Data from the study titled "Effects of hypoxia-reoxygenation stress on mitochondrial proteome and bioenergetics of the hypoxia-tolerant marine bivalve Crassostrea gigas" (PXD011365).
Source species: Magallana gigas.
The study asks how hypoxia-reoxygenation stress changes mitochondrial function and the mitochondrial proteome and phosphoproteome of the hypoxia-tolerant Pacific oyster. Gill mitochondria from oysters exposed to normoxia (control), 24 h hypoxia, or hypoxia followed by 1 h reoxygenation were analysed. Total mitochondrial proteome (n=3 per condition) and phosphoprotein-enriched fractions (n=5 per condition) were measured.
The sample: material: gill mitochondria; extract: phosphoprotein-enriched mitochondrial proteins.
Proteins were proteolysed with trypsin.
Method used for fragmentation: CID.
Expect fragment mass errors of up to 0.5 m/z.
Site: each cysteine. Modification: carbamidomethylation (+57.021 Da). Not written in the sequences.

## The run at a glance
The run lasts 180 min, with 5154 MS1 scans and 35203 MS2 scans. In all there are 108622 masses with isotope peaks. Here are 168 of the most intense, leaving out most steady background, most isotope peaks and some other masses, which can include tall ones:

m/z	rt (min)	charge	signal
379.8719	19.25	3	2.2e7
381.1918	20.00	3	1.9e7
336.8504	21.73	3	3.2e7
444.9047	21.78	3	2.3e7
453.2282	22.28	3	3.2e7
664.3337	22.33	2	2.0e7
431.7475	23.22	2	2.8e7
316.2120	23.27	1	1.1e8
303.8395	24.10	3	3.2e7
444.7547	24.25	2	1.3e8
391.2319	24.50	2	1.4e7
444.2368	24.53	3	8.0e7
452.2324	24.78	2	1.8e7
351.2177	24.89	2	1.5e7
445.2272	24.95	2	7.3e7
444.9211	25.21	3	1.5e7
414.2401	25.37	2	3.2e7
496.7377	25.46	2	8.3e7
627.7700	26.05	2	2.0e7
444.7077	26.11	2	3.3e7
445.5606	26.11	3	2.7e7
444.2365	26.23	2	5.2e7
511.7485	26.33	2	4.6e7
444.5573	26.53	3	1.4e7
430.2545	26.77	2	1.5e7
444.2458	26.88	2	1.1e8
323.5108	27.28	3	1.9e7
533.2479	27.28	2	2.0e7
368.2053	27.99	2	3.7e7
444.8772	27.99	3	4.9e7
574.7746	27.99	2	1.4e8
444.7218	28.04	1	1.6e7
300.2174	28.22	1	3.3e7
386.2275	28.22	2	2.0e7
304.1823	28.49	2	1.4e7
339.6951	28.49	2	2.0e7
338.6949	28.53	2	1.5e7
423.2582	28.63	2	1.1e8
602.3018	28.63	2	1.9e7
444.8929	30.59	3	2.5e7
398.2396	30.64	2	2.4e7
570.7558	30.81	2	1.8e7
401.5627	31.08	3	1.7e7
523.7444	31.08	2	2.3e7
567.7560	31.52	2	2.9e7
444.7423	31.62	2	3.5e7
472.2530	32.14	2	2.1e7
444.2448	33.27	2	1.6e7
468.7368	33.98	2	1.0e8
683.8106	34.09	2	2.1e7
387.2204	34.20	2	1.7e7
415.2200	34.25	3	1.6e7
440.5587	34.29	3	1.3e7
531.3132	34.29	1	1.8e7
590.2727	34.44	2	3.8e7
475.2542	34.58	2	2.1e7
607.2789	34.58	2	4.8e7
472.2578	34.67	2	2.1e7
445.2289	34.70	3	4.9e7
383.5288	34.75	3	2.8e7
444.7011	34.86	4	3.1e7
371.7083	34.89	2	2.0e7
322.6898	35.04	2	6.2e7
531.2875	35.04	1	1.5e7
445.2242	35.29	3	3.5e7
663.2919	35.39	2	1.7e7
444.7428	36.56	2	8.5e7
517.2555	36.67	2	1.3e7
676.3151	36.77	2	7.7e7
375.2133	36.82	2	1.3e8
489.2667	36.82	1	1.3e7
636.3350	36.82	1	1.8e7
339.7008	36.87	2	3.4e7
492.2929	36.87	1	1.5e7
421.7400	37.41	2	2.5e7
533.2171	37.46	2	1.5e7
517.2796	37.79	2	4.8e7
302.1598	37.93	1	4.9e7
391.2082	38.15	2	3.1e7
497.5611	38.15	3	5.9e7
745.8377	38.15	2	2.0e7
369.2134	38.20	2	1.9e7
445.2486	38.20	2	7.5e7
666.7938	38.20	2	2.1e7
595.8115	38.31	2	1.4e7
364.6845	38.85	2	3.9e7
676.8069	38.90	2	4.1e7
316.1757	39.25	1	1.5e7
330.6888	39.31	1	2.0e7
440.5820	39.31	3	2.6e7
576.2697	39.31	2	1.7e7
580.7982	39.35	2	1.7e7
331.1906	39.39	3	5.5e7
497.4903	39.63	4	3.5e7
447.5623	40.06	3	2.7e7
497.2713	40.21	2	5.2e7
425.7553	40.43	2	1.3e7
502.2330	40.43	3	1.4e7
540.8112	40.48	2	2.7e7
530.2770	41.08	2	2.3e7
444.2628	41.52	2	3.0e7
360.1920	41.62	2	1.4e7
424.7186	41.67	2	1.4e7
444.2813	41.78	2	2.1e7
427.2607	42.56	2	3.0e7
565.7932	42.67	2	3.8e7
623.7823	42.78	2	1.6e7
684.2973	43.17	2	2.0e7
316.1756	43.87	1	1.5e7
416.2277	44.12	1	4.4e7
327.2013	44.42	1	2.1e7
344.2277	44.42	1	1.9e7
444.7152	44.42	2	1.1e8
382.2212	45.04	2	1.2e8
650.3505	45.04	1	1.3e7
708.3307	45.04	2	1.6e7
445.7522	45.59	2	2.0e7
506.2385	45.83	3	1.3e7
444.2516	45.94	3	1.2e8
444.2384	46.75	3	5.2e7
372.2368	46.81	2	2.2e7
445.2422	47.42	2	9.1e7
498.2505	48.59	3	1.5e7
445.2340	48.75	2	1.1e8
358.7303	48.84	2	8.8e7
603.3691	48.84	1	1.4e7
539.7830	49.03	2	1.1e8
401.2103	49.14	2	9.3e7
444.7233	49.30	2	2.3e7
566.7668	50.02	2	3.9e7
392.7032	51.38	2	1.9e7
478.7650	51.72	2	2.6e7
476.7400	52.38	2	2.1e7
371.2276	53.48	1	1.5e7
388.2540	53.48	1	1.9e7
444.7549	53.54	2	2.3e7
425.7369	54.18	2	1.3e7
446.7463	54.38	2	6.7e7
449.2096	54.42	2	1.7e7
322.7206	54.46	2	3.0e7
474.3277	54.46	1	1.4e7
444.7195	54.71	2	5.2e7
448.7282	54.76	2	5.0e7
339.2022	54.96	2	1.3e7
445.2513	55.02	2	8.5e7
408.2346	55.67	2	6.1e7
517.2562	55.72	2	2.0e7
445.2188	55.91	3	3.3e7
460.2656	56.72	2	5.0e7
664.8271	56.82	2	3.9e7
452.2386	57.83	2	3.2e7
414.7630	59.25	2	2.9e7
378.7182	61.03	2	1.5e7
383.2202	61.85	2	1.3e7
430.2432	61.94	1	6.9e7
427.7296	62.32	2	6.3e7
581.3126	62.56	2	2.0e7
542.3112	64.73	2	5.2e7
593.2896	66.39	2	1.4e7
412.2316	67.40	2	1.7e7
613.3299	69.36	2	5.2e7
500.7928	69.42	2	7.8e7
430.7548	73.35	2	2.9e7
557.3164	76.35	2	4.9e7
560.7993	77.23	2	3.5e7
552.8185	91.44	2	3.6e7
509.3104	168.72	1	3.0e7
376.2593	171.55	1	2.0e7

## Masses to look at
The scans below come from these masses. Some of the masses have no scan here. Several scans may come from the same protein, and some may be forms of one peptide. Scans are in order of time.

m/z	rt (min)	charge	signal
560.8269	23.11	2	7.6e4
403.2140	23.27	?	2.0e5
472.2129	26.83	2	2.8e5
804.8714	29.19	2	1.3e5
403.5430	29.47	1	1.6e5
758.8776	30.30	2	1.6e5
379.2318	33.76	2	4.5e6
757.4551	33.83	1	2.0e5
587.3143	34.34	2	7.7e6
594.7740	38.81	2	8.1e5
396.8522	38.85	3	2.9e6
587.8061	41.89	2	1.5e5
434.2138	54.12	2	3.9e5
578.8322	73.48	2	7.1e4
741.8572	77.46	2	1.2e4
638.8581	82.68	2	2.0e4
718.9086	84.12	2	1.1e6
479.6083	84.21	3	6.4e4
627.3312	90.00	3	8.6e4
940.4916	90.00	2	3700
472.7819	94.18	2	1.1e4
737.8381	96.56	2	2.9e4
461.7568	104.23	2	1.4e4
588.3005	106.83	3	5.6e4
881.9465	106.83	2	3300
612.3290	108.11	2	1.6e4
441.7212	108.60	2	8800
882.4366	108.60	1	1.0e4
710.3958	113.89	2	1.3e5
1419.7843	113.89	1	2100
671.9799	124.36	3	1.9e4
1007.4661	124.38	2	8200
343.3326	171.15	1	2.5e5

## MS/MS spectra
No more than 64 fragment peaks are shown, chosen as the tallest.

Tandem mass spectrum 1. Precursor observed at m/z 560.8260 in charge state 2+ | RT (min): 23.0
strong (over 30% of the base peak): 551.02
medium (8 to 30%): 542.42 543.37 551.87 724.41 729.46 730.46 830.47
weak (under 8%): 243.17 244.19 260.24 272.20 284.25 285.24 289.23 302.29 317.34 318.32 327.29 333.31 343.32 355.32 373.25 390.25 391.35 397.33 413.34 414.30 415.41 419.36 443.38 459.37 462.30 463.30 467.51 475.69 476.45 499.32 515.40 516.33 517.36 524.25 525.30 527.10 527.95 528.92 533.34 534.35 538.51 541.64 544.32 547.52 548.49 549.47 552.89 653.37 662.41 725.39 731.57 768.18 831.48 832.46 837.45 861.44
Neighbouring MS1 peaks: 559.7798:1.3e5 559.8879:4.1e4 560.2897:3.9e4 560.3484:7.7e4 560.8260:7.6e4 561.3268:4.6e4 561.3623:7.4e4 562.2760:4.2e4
Match: AVLIAGHPGTGK (prob. 95%)
Protein: RuvB-like helicase (CGI_10019470, K1PV49, Magallana gigas)
Annotated peaks:
y(5)	459.37
y(7)	653.37
y(8)	724.41
y(9)	837.45
b(3)	284.25
b(4)	397.33
b(7)	662.41
y(8) M+1	725.39

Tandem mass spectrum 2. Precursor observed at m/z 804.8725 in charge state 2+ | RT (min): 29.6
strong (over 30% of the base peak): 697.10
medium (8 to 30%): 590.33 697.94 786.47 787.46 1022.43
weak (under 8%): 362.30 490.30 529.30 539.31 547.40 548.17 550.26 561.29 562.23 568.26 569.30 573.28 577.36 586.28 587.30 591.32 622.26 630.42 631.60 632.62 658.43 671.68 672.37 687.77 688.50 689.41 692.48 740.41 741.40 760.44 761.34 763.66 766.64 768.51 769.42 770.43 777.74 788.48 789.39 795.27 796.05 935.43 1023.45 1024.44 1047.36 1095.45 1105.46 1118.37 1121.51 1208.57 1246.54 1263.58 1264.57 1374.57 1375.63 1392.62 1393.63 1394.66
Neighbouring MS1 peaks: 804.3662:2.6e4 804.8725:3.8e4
Match: none found

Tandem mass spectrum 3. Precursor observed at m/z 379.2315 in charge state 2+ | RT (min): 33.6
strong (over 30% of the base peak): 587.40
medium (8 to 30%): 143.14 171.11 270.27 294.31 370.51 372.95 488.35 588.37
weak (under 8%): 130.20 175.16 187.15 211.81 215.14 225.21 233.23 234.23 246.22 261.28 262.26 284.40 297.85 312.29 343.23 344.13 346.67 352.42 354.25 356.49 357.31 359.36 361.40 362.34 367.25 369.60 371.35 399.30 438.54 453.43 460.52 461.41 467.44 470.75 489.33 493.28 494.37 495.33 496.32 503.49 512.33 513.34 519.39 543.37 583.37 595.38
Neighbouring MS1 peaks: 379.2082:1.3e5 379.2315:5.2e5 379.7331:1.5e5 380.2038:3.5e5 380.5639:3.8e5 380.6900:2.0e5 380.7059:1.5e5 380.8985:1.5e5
Match: AVVEIAR (prob. 99%)
Protein: Proteasome subunit alpha type (CGI_10019443, K1R008, Magallana gigas)
Annotated peaks:
y(1)	175.16
y(2)	246.22
y(3)	359.36
y(4)	488.35
y(5)	587.40
y(5)++	294.31
b(2)	171.11
b(3)	270.27
b(4)	399.30
b(5)	512.33
b(5)-H2O	494.37
a(2)	143.14
parent-H2O++	370.51
y(4) M+1	489.33
b(5) M+1	513.34
y(5) M+1	588.37

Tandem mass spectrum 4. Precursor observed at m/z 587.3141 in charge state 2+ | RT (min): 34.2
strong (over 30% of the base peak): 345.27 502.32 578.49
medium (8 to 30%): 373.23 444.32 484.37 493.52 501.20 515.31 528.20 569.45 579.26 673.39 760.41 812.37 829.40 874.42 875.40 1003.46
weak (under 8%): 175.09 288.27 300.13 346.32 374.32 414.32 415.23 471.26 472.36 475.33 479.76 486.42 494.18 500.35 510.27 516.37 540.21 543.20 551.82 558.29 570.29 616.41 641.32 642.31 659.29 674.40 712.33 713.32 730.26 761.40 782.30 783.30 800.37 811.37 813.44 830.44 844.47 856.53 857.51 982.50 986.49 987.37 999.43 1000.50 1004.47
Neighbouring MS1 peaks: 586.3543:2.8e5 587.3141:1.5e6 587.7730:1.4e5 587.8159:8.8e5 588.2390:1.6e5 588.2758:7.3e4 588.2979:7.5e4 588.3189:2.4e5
Match: AVENSGTAVGIR (prob. 99%)
Protein: Proteasome subunit alpha type (CGI_10019443, K1R008, Magallana gigas)
Annotated peaks:
y(1)	175.09
y(2)	288.27
y(3)	345.27
y(4)	444.32
y(5)	515.31
y(6)	616.41
y(7)	673.39
y(8)	760.41
y(9)	874.42
y(10)	1003.46
y(10)++	502.32
y(11)++	551.82
b(3)	300.13
b(4)	414.32
b(5)	501.20
b(6)	558.29
b(7)	659.29
b(8)	730.26
b(9)	829.40
b(11)	999.43
y(9)-H2O	856.53
y(10)-NH3	986.49
b(6)-H2O	540.21
b(7)-H2O	641.32
b(7)-NH3	642.31
b(8)-H2O	712.33
b(8)-NH3	713.32
b(9)-H2O	811.37
b(9)-NH3	812.37
b(11)-NH3	982.50
parent-H2O++	578.49
y(5) M+1	516.37
y(7) M+1	674.40
y(8) M+1	761.40
b(9)-NH3 M+1	813.44
b(9) M+1	830.44
y(10)-NH3 M+1	987.37
b(11) M+1	1000.50
y(10) M+1	1004.47

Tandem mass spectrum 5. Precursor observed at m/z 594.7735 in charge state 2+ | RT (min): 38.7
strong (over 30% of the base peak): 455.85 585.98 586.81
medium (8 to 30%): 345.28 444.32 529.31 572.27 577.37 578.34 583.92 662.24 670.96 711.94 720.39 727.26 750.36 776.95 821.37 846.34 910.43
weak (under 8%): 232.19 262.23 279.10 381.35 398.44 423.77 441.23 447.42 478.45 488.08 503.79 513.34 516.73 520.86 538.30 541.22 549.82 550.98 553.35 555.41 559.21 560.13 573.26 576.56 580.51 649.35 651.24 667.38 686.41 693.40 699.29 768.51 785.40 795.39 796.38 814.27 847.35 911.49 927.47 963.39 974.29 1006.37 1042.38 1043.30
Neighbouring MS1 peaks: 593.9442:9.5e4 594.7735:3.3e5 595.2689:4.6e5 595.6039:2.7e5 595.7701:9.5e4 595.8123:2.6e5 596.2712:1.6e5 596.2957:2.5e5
Match: YDDKEYLDK (prob. 99%)
Protein: Voltage-dependent calcium channel gamma-5 subunit (CGI_10008416, K1QX73, Magallana gigas)
Annotated peaks:
y(2)	262.23
y(4)	538.30
y(5)	667.38
y(6)	795.39
y(7)	910.43
y(7)++	455.85
b(2)	279.10
b(5)	651.24
b(6)	814.27
b(7)	927.47
b(8)	1042.38
y(5)-H2O	649.35
parent-H2O++	585.98
y(7) M+1	911.49

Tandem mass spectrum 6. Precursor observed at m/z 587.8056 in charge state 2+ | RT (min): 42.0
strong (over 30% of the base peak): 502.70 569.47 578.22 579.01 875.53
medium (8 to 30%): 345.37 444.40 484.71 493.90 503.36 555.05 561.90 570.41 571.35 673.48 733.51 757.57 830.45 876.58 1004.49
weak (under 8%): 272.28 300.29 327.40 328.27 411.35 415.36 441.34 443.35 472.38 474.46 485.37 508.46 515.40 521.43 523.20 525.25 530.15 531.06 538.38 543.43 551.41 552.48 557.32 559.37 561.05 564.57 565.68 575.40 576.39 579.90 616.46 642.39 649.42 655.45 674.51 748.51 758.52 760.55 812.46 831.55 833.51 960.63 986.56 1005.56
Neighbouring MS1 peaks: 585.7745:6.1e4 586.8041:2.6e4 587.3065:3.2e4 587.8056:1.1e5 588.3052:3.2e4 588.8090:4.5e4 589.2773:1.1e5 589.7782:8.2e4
Relative to scan 4, this peptide measures about 0.98 Da heavier. Recurring here: that scan's b(3), y(3), y(4), y(5), y(6), y(7), y(8) and y(10)++.
Match: AVEN[Deamidated]SGTAVGIR (prob. 99%)
Protein: Proteasome subunit alpha type (CGI_10019443, K1R008, Magallana gigas)
Annotated peaks:
y(3)	345.37
y(4)	444.40
y(5)	515.40
y(6)	616.46
y(7)	673.48
y(8)	760.55
y(9)	875.53
y(10)	1004.49
y(10)++	502.70
b(3)	300.29
b(4)	415.36
b(6)	559.37
b(9)	830.45
y(7)-H2O	655.45
y(10)-H2O	986.56
y(10)-H2O++	493.90
b(5)-NH3	485.37
b(7)-H2O	642.39
b(9)-H2O	812.46
a(3)	272.28
parent-H2O++	579.01
y(7) M+1	674.51
b(9) M+1	831.55
y(9) M+1	876.58
y(10) M+1	1005.56

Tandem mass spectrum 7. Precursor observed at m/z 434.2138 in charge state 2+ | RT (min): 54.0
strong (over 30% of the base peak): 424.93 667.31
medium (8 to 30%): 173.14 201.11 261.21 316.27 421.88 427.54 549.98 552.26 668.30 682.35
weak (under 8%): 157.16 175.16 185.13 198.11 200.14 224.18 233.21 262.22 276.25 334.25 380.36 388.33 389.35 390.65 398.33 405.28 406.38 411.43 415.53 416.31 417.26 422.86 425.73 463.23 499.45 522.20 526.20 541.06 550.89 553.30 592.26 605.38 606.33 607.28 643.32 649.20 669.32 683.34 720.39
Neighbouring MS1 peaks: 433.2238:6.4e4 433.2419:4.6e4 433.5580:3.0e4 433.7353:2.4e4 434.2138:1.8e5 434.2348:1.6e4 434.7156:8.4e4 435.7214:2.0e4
Match: SLDFETR (prob. 99%)
Protein: SHC-transforming protein 1 (CGI_10004053, K1QI67, Magallana gigas)
Annotated peaks:
y(2)	276.25
y(3)	405.28
y(4)	552.26
y(5)	667.31
b(2)	201.11
b(3)	316.27
b(4)	463.23
y(1)-H2O	157.16
a(2)	173.14
parent-H2O++	424.93
y(3) M+1	406.38
y(4) M+1	553.30
y(5) M+1	668.30

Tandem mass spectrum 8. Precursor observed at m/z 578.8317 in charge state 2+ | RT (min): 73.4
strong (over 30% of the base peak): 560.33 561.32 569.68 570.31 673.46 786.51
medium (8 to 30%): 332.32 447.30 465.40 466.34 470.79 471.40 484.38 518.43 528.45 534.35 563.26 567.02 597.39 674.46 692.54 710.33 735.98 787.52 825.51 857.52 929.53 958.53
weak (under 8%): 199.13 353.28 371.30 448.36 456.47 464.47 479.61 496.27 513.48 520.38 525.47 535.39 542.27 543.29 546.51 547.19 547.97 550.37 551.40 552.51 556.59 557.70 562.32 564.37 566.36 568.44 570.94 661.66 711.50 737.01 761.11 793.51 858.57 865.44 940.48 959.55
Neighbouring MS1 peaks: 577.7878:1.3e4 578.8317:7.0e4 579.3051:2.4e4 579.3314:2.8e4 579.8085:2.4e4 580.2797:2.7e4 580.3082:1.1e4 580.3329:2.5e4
Match: TPTALLLDANK (prob. 99%)
Protein: Heat shock 70 kDa protein 12B (CGI_10015410, K1QEG3, Magallana gigas)
Annotated peaks:
y(3)	332.32
y(4)	447.30
y(5)	560.33
y(6)	673.46
y(7)	786.51
y(8)	857.52
y(9)	958.53
y(10)++	528.45
b(2)	199.13
b(4)	371.30
b(5)	484.38
b(6)	597.39
b(7)	710.33
b(8)	825.51
y(5)-H2O	542.27
y(5)-NH3	543.29
y(9)-H2O	940.48
y(9)-H2O++	470.79
b(4)-H2O	353.28
b(7)-H2O	692.54
parent-H2O++	569.68
y(4) M+1	448.36
y(6) M+1	674.46
b(7) M+1	711.50
y(7) M+1	787.52
y(8) M+1	858.57
y(9) M+1	959.55

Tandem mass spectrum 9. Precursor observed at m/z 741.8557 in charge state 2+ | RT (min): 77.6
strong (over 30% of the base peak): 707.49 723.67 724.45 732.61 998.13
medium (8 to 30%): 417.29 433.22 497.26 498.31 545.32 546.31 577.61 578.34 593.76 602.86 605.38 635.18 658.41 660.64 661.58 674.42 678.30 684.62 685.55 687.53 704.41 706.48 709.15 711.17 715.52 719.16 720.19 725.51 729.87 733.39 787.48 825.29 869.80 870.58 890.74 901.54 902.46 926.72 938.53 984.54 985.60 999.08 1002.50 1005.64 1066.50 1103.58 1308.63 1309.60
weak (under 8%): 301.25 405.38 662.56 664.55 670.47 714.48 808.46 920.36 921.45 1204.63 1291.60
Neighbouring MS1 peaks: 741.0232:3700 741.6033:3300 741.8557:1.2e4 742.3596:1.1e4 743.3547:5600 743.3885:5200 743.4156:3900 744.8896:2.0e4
Match: DYTTTNELQEIR (prob. 99%)
Protein: Attractin (A0A8W8J1K5, Magallana gigas)
Annotated peaks:
y(3)	417.29
y(4)	545.32
y(5)	658.41
y(6)	787.48
y(7)	901.54
y(8)	1002.50
y(9)	1103.58
y(10)	1204.63
y(10)++	602.86
y(11)++	684.62
b(7)	825.29
b(8)	938.53
b(9)	1066.50
b(11)	1308.63
y(8)-H2O	984.54
b(6)-H2O	678.30
b(7)-NH3	808.46
b(8)-H2O	920.36
b(8)-NH3	921.45
b(11)-NH3	1291.60
parent-H2O++	732.61
y(4) M+1	546.31
y(7) M+1	902.46
b(11) M+1	1309.60

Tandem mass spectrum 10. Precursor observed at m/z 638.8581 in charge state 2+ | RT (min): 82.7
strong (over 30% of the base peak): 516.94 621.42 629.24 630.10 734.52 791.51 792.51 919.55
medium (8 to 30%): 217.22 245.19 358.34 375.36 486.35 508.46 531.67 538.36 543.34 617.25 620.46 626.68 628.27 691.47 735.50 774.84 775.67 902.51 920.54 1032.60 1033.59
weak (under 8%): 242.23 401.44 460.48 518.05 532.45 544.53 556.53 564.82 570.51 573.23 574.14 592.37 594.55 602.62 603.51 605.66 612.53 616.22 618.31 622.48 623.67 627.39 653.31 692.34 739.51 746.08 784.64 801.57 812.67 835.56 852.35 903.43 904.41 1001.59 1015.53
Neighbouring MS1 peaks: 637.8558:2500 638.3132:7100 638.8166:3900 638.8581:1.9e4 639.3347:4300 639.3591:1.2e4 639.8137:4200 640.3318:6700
Match: MILQGPVYVTR (prob. 99%)
Protein: Dopamine beta-hydroxylase (A0A8W8P153, Magallana gigas)
Annotated peaks:
y(3)	375.36
y(4)	538.36
y(6)	734.52
y(7)	791.51
y(8)	919.55
y(8)++	460.48
y(9)	1032.60
y(9)++	516.94
b(2)	245.19
b(3)	358.34
b(4)	486.35
b(5)	543.34
b(7)	739.51
b(8)	902.51
b(9)	1001.59
y(5)-NH3	620.46
y(9)-NH3	1015.53
a(2)	217.22
parent-H2O++	630.10
b(5) M+1	544.53
y(6) M+1	735.50
y(7) M+1	792.51
b(8) M+1	903.43
y(8) M+1	920.54
y(9) M+1	1033.59

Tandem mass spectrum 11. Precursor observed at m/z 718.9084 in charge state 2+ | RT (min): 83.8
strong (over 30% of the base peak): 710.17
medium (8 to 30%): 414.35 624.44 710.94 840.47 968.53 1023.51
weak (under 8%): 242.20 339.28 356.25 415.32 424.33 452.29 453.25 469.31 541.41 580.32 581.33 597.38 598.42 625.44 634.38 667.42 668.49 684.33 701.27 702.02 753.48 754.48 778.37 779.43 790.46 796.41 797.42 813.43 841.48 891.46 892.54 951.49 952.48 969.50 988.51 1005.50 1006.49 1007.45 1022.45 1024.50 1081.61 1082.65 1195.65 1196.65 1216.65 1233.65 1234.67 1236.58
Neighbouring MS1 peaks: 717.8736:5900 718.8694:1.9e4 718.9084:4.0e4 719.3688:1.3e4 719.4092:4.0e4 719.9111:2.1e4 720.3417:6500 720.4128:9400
Match: QLNIQSEPIPLGK (prob. 99%)
Protein: Protein disulfide-isomerase (CGI_10019057, K1QCC9, Magallana gigas)
Annotated peaks:
y(4)	414.35
y(6)	624.44
y(7)	753.48
y(8)	840.47
y(9)	968.53
y(11)	1195.65
b(4)	469.31
b(6)	684.33
b(7)	813.43
b(9)	1023.51
b(11)	1233.65
y(9)-NH3	951.49
b(3)-NH3	339.28
b(4)-NH3	452.29
b(5)-NH3	580.32
b(6)-NH3	667.42
b(7)-NH3	796.41
b(9)-H2O	1005.50
b(9)-NH3	1006.49
parent-H2O++	710.17
y(4) M+1	415.32
b(4)-NH3 M+1	453.25
b(5)-NH3 M+1	581.33
y(6) M+1	625.44
b(6)-NH3 M+1	668.49
y(7) M+1	754.48
b(7)-NH3 M+1	797.42
y(8) M+1	841.48
y(9)-NH3 M+1	952.48
y(9) M+1	969.50
b(9)-NH3 M+1	1007.45
b(9) M+1	1024.50
y(11) M+1	1196.65
b(11) M+1	1234.67

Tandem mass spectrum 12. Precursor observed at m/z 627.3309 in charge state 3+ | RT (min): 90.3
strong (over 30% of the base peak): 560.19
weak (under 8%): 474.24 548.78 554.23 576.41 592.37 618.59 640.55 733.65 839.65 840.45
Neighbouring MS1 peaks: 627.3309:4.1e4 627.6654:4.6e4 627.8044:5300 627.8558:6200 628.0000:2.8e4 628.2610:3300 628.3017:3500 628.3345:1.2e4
Match: SDPDWKPPPEAVVTLTK (prob. 90%)
Protein: Protein disulfide-isomerase (CGI_10019057, K1QCC9, Magallana gigas)
Annotated peaks:
y(15)++	839.65
y(15)+++	560.19
y(16)-H2O+++	592.37

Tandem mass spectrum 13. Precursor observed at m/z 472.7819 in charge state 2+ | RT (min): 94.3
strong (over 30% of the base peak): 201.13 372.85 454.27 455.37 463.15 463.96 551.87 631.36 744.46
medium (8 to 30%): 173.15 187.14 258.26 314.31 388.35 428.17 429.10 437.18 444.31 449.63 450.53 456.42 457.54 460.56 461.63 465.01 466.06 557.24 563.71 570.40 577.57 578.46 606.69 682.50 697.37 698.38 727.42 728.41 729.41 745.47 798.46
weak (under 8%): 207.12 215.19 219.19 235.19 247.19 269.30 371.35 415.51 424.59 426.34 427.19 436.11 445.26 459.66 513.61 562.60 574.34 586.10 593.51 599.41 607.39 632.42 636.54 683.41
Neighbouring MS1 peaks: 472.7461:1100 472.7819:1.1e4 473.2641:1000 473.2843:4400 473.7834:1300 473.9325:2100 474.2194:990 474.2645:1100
Match: SLIGWIQK (prob. 95%)
Protein: phosphoinositide 5-phosphatase (A0A8W8JI22, Magallana gigas)
Annotated peaks:
y(3)	388.35
y(4)	574.34
y(5)	631.36
y(6)	744.46
y(6)++	372.85
b(2)	201.13
b(3)	314.31
b(5)	557.24
b(7)	798.46
y(6)-NH3	727.42
a(2)	173.15
parent-H2O++	463.96
y(5) M+1	632.42
y(6) M+1	745.47

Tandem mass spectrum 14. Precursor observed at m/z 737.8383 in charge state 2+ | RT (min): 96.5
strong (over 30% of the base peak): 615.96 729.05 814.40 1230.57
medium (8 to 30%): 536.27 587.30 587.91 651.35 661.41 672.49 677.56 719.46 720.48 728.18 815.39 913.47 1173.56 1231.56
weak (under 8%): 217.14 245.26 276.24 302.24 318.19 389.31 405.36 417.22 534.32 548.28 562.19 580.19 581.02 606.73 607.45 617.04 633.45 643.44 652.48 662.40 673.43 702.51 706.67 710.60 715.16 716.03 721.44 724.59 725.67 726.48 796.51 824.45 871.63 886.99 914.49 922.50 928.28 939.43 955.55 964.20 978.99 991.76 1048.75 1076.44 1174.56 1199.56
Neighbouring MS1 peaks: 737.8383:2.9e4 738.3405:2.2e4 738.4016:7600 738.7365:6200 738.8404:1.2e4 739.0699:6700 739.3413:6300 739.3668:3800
Match: MIGPYVYDMETR (prob. 99%)
Protein: Voltage-dependent calcium channel gamma-5 subunit (CGI_10008416, K1QX73, Magallana gigas)
Annotated peaks:
y(2)	276.24
y(3)	405.36
y(4)	536.27
y(5)	651.35
y(6)	814.40
y(7)	913.47
y(8)	1076.44
y(9)	1173.56
y(9)++	587.30
y(10)	1230.57
y(10)++	615.96
y(11)++	672.49
b(2)	245.26
b(3)	302.24
b(5)	562.19
b(6)	661.41
b(7)	824.45
b(8)	939.43
b(10)	1199.56
b(6)-H2O	643.44
a(2)	217.14
a(5)	534.32
parent-H2O++	729.05
y(5) M+1	652.48
b(6) M+1	662.40
y(6) M+1	815.39
y(7) M+1	914.49
y(9) M+1	1174.56
y(10) M+1	1231.56

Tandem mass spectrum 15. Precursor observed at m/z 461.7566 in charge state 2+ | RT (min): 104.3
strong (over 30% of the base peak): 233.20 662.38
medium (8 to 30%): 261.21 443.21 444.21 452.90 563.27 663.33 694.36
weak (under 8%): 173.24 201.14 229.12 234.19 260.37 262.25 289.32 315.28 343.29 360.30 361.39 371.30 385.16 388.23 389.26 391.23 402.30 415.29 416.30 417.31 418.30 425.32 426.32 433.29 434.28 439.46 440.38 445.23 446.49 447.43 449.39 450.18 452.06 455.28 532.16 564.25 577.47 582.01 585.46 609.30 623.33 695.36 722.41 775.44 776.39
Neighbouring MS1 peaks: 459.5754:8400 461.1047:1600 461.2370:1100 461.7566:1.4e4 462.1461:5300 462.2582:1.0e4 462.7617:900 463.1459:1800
Match: FLVGDLMK (prob. 99%)
Protein: Heat shock 70 kDa protein 12B (CGI_10015410, K1QEG3, Magallana gigas)
Annotated peaks:
y(5)	563.27
y(6)	662.38
y(7)	775.44
b(2)	261.21
b(3)	360.30
b(5)	532.16
b(7)	776.39
a(2)	233.20
parent-H2O++	452.90
b(3) M+1	361.39
y(5) M+1	564.25
y(6) M+1	663.33

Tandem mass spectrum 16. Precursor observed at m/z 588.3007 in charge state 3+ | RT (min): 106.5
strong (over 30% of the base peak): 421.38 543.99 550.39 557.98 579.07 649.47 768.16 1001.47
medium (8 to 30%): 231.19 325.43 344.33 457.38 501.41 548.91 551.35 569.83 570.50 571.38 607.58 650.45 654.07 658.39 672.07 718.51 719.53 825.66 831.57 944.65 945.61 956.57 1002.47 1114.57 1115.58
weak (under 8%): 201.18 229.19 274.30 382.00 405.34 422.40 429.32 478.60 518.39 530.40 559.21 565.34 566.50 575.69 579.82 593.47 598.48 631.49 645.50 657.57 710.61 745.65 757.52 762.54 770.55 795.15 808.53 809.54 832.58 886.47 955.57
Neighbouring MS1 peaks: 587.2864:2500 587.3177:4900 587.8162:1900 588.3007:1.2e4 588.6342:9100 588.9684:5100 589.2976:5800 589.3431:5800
Match: LDDIKDEGDIVEFVR (prob. 99%)
Protein: Protein disulfide-isomerase (CGI_10019057, K1QCC9, Magallana gigas) (or a close relative)
Annotated peaks:
y(2)	274.30
y(3)	421.38
y(4)	550.39
y(5)	649.47
y(5)++	325.43
y(6)	762.54
y(6)++	382.00
y(11)++	654.07
y(12)++	710.61
y(13)++	768.16
y(14)++	825.66
b(2)	229.19
b(3)	344.33
b(4)	457.38
b(8)	886.47
b(9)	1001.47
b(9)++	501.41
b(10)	1114.57
b(10)++	557.98
b(11)++	607.58
b(12)++	672.07
b(14)++	795.15
y(5)-H2O	631.49
b(10)-H2O++	548.91
b(11)-H2O++	598.48
a(2)	201.18
a(4)	429.32
y(3) M+1	422.40
y(4) M+1	551.35
y(5) M+1	650.45
b(9) M+1	1002.47
b(10) M+1	1115.58

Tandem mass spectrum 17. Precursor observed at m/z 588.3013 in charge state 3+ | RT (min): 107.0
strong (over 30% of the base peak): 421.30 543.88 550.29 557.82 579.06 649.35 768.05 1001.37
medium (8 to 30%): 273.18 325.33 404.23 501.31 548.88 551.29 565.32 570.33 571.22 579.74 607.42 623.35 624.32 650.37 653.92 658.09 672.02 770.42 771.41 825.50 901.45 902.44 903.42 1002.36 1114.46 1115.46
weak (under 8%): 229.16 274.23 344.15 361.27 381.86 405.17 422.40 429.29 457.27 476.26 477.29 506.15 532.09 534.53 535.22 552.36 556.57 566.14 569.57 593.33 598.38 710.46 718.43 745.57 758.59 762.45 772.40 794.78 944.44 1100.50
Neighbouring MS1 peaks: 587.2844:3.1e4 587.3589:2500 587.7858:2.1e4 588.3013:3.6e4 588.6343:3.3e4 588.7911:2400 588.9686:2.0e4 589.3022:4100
Same precursor as scan 16 and at about the same time. Shared peaks include scan 16's y(5), y(5)++, y(6), y(6)++, y(11)++, y(12)++, y(13)++ and y(14)++.
Match: LDDIKDEGDIVEFVR (prob. 99%)
Protein: Protein disulfide-isomerase (CGI_10019057, K1QCC9, Magallana gigas) (or a close relative)
Annotated peaks:
y(3)	421.30
y(4)	550.29
y(5)	649.35
y(5)++	325.33
y(6)	762.45
y(6)++	381.86
y(11)++	653.92
y(12)++	710.46
y(13)++	768.05
y(14)++	825.50
b(2)	229.16
b(3)	344.15
b(4)	457.27
b(9)	1001.37
b(9)++	501.31
b(10)	1114.46
b(10)++	557.82
b(11)++	607.42
b(12)++	672.02
b(14)++	794.78
y(3)-NH3	404.23
b(10)-H2O++	548.88
y(3) M+1	422.40
y(4) M+1	551.29
y(5) M+1	650.37
b(9) M+1	1002.36
b(10) M+1	1115.46

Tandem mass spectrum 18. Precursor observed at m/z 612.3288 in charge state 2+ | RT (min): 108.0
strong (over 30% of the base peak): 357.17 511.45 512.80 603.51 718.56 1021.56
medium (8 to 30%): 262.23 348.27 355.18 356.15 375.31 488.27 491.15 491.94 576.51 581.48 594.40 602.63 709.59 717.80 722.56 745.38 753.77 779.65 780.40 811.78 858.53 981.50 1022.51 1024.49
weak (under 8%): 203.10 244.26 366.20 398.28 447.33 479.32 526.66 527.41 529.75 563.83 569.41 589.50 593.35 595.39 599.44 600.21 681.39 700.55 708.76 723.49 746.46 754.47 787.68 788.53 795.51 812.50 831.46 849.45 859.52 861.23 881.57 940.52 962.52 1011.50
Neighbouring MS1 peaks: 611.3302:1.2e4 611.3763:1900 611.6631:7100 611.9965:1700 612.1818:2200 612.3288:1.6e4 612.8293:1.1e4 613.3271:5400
Match: TTYLQELIDK (prob. 99%)
Protein: non-specific serine/threonine protein kinase (A0A8W8IPC4, Magallana gigas)
Annotated peaks:
y(2)	262.23
y(3)	375.31
y(4)	488.27
y(6)	745.38
y(7)	858.53
y(8)	1021.56
y(8)++	511.45
b(2)	203.10
b(3)	366.20
b(4)	479.32
b(7)	849.45
b(8)	962.52
y(2)-H2O	244.26
y(3)-H2O	357.17
y(5)-H2O	599.44
b(3)-H2O	348.27
b(7)-H2O	831.46
parent-H2O++	603.51
y(6) M+1	746.46
y(7) M+1	859.52
y(8) M+1	1022.51

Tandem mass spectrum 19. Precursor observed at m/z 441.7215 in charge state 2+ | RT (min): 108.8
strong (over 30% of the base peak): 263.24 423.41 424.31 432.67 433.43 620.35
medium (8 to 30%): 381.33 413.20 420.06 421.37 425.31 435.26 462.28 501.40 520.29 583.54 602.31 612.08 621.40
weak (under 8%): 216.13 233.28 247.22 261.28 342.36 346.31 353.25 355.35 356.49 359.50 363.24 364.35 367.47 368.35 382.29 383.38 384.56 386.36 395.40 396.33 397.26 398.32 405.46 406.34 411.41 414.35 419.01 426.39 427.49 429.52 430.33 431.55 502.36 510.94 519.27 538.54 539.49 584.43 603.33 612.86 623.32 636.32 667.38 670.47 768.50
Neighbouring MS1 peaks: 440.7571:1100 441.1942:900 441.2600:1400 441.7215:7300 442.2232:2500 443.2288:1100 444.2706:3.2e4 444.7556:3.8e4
Match: NTFVGTPF (prob. 99%)
Protein: non-specific serine/threonine protein kinase (A0A8W8IPC4, Magallana gigas)
Annotated peaks:
y(2)	263.24
y(4)	421.37
y(5)	520.29
y(6)	667.38
y(7)	768.50
b(2)	216.13
b(3)	363.24
b(4)	462.28
b(5)	519.27
b(6)	620.35
b(6)-H2O	602.31
parent-H2O++	432.67
b(6) M+1	621.40

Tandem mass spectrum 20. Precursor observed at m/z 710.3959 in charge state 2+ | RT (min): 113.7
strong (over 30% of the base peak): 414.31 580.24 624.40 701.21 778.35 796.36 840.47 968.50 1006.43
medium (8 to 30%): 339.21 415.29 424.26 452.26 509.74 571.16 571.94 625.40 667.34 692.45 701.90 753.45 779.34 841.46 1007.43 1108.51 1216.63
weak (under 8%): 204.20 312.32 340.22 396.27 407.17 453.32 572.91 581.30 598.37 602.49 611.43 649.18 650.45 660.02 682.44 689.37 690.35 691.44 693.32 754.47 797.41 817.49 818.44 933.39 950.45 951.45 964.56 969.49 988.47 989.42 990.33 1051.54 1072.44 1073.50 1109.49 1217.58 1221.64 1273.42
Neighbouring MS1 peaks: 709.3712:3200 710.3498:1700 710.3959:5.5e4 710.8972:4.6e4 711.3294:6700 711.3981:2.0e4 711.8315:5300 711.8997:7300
Against scan 11, the neutral mass is about 17.03 Da lighter. Shared peaks include that scan's y(4), y(6), y(7), y(8) and y(9). Moved by the same mass: that scan's b(4) to 452.26, b(6) to 667.34, b(7) to 796.36, b(9) to 1006.43, b(11) to 1216.63.
Match: [Gln->pyro-Glu]-QLNIQSEPIPLGK (prob. 99%)
Protein: Protein disulfide-isomerase (CGI_10019057, K1QCC9, Magallana gigas)
Annotated peaks:
y(2)	204.20
y(4)	414.31
y(6)	624.40
y(7)	753.45
y(8)	840.47
y(9)	968.50
y(11)++	598.37
b(3)	339.21
b(4)	452.26
b(5)	580.24
b(6)	667.34
b(7)	796.36
b(9)	1006.43
b(11)	1216.63
y(4)-H2O	396.27
y(9)-H2O	950.45
b(6)-NH3	650.45
b(7)-H2O	778.35
b(9)-H2O	988.47
a(4)	424.26
parent-H2O++	701.21
y(4) M+1	415.29
b(4) M+1	453.32
b(5) M+1	581.30
y(6) M+1	625.40
y(7) M+1	754.47
b(7) M+1	797.41
y(8) M+1	841.46
y(9) M+1	969.49
b(9) M+1	1007.43
b(11) M+1	1217.58

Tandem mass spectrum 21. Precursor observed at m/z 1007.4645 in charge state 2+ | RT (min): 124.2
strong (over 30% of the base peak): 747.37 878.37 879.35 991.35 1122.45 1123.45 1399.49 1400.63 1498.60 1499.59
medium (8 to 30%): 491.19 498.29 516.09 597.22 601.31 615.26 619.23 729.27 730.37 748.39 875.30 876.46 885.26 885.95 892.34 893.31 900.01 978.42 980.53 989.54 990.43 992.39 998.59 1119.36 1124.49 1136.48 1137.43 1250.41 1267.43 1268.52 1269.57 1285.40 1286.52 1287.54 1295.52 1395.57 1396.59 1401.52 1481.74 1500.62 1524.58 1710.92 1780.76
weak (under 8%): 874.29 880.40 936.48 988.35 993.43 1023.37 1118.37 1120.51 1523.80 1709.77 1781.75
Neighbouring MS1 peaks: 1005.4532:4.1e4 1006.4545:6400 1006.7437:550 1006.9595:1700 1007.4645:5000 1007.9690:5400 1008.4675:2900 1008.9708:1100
Match: DETGIVNYMIMQQGEASK (prob. 99%)
Protein: Protein disulfide-isomerase (CGI_10019057, K1QCC9, Magallana gigas)
Annotated peaks:
y(5)	491.19
y(6)	619.23
y(7)	747.37
y(8)	878.37
y(9)	991.35
y(10)	1122.45
y(11)	1285.40
y(12)	1399.49
y(13)	1498.60
b(5)	516.09
b(6)	615.26
b(7)	729.27
b(8)	892.34
b(9)	1023.37
b(10)	1136.48
b(11)	1267.43
b(12)	1395.57
b(13)	1523.80
b(15)	1709.77
b(16)	1780.76
y(6)-H2O	601.31
y(7)-NH3	730.37
b(5)-H2O	498.29
b(6)-H2O	597.22
b(8)-H2O	874.29
b(8)-NH3	875.30
b(10)-H2O	1118.37
b(10)-NH3	1119.36
b(11)-NH3	1250.41
parent-H2O++	998.59
y(7) M+1	748.39
y(8) M+1	879.35
b(8) M+1	893.31
y(9) M+1	992.39
b(10)-NH3 M+1	1120.51
b(10) M+1	1137.43
y(11) M+1	1286.52
b(12) M+1	1396.59
y(12) M+1	1400.63
y(13) M+1	1499.59
b(15) M+1	1710.92
b(16) M+1	1781.75

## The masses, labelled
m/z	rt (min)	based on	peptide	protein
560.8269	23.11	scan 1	AVLIAGHPGTGK	RuvB-like helicase (K1PV49)
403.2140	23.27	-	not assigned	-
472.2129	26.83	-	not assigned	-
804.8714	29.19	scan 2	not assigned	-
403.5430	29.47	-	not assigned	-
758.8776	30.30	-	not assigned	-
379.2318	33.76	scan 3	AVVEIAR	Proteasome subunit alpha type (K1R008)
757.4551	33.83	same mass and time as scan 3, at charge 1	AVVEIAR	Proteasome subunit alpha type (K1R008)
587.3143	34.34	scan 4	AVENSGTAVGIR	Proteasome subunit alpha type (K1R008)
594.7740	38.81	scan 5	YDDKEYLDK	Voltage-dependent calcium channel gamma-5 subunit (K1QX73)
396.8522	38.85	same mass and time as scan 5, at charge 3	YDDKEYLDK	Voltage-dependent calcium channel gamma-5 subunit (K1QX73)
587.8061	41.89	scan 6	AVEN[Deamidated]SGTAVGIR	Proteasome subunit alpha type (K1R008)
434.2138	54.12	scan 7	SLDFETR	SHC-transforming protein 1 (K1QI67)
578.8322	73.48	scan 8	TPTALLLDANK	Heat shock 70 kDa protein 12B (K1QEG3)
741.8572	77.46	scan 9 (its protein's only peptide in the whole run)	DYTTTNELQEIR	Attractin (A0A8W8J1K5) (rests on one peptide)
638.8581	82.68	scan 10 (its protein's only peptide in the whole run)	MILQGPVYVTR	Dopamine beta-hydroxylase (A0A8W8P153) (rests on one peptide)
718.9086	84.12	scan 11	QLNIQSEPIPLGK	Protein disulfide-isomerase (K1QCC9)
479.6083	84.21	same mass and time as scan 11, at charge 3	QLNIQSEPIPLGK	Protein disulfide-isomerase (K1QCC9)
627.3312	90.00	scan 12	SDPDWKPPPEAVVTLTK	Protein disulfide-isomerase (K1QCC9)
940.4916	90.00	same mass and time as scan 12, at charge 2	SDPDWKPPPEAVVTLTK	Protein disulfide-isomerase (K1QCC9)
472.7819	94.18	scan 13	SLIGWIQK	phosphoinositide 5-phosphatase (A0A8W8JI22)
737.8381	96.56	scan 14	MIGPYVYDMETR	Voltage-dependent calcium channel gamma-5 subunit (K1QX73)
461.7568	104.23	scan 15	FLVGDLMK	Heat shock 70 kDa protein 12B (K1QEG3)
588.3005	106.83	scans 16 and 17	LDDIKDEGDIVEFVR	Protein disulfide-isomerase (K1QCC9) (or a close relative)
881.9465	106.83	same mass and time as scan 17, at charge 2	LDDIKDEGDIVEFVR	Protein disulfide-isomerase (K1QCC9) (or a close relative)
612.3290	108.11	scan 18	TTYLQELIDK	non-specific serine/threonine protein kinase (A0A8W8IPC4)
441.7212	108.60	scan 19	NTFVGTPF	non-specific serine/threonine protein kinase (A0A8W8IPC4)
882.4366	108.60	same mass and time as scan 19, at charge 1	NTFVGTPF	non-specific serine/threonine protein kinase (A0A8W8IPC4)
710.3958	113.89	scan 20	[Gln->pyro-Glu]-QLNIQSEPIPLGK	Protein disulfide-isomerase (K1QCC9)
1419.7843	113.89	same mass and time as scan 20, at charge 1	[Gln->pyro-Glu]-QLNIQSEPIPLGK	Protein disulfide-isomerase (K1QCC9)
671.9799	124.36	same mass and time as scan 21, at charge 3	DETGIVNYMIMQQGEASK	Protein disulfide-isomerase (K1QCC9)
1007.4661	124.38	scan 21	DETGIVNYMIMQQGEASK	Protein disulfide-isomerase (K1QCC9)
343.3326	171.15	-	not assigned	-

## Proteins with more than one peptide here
- Scans 3, 4 and 6: 2 peptides of Proteasome subunit alpha type (CGI_10019443, K1R008, Magallana gigas). These scans cover residues 30-41 and 87-93 of its 255 residues.
- Scans 5 and 14: 2 peptides of Voltage-dependent calcium channel gamma-5 subunit (CGI_10008416, K1QX73, Magallana gigas). These scans cover residues 231-239 and 263-274 of its 290 residues.
- Scans 8 and 15: 2 peptides of Heat shock 70 kDa protein 12B (CGI_10015410, K1QEG3, Magallana gigas). These scans cover residues 55-65 and 132-139 of its 589 residues.
- Scans 11, 12, 16, 17, 20 and 21: 4 peptides of Protein disulfide-isomerase (CGI_10019057, K1QCC9, Magallana gigas). These scans cover residues 148-164, 201-213, 250-267 and 354-368 of its 622 residues. 1 of the peptides could also come from a close relative.
- Scans 18 and 19: 2 peptides of non-specific serine/threonine protein kinase (A0A8W8IPC4, Magallana gigas). These scans cover residues 169-176 and 272-281 of its 621 residues.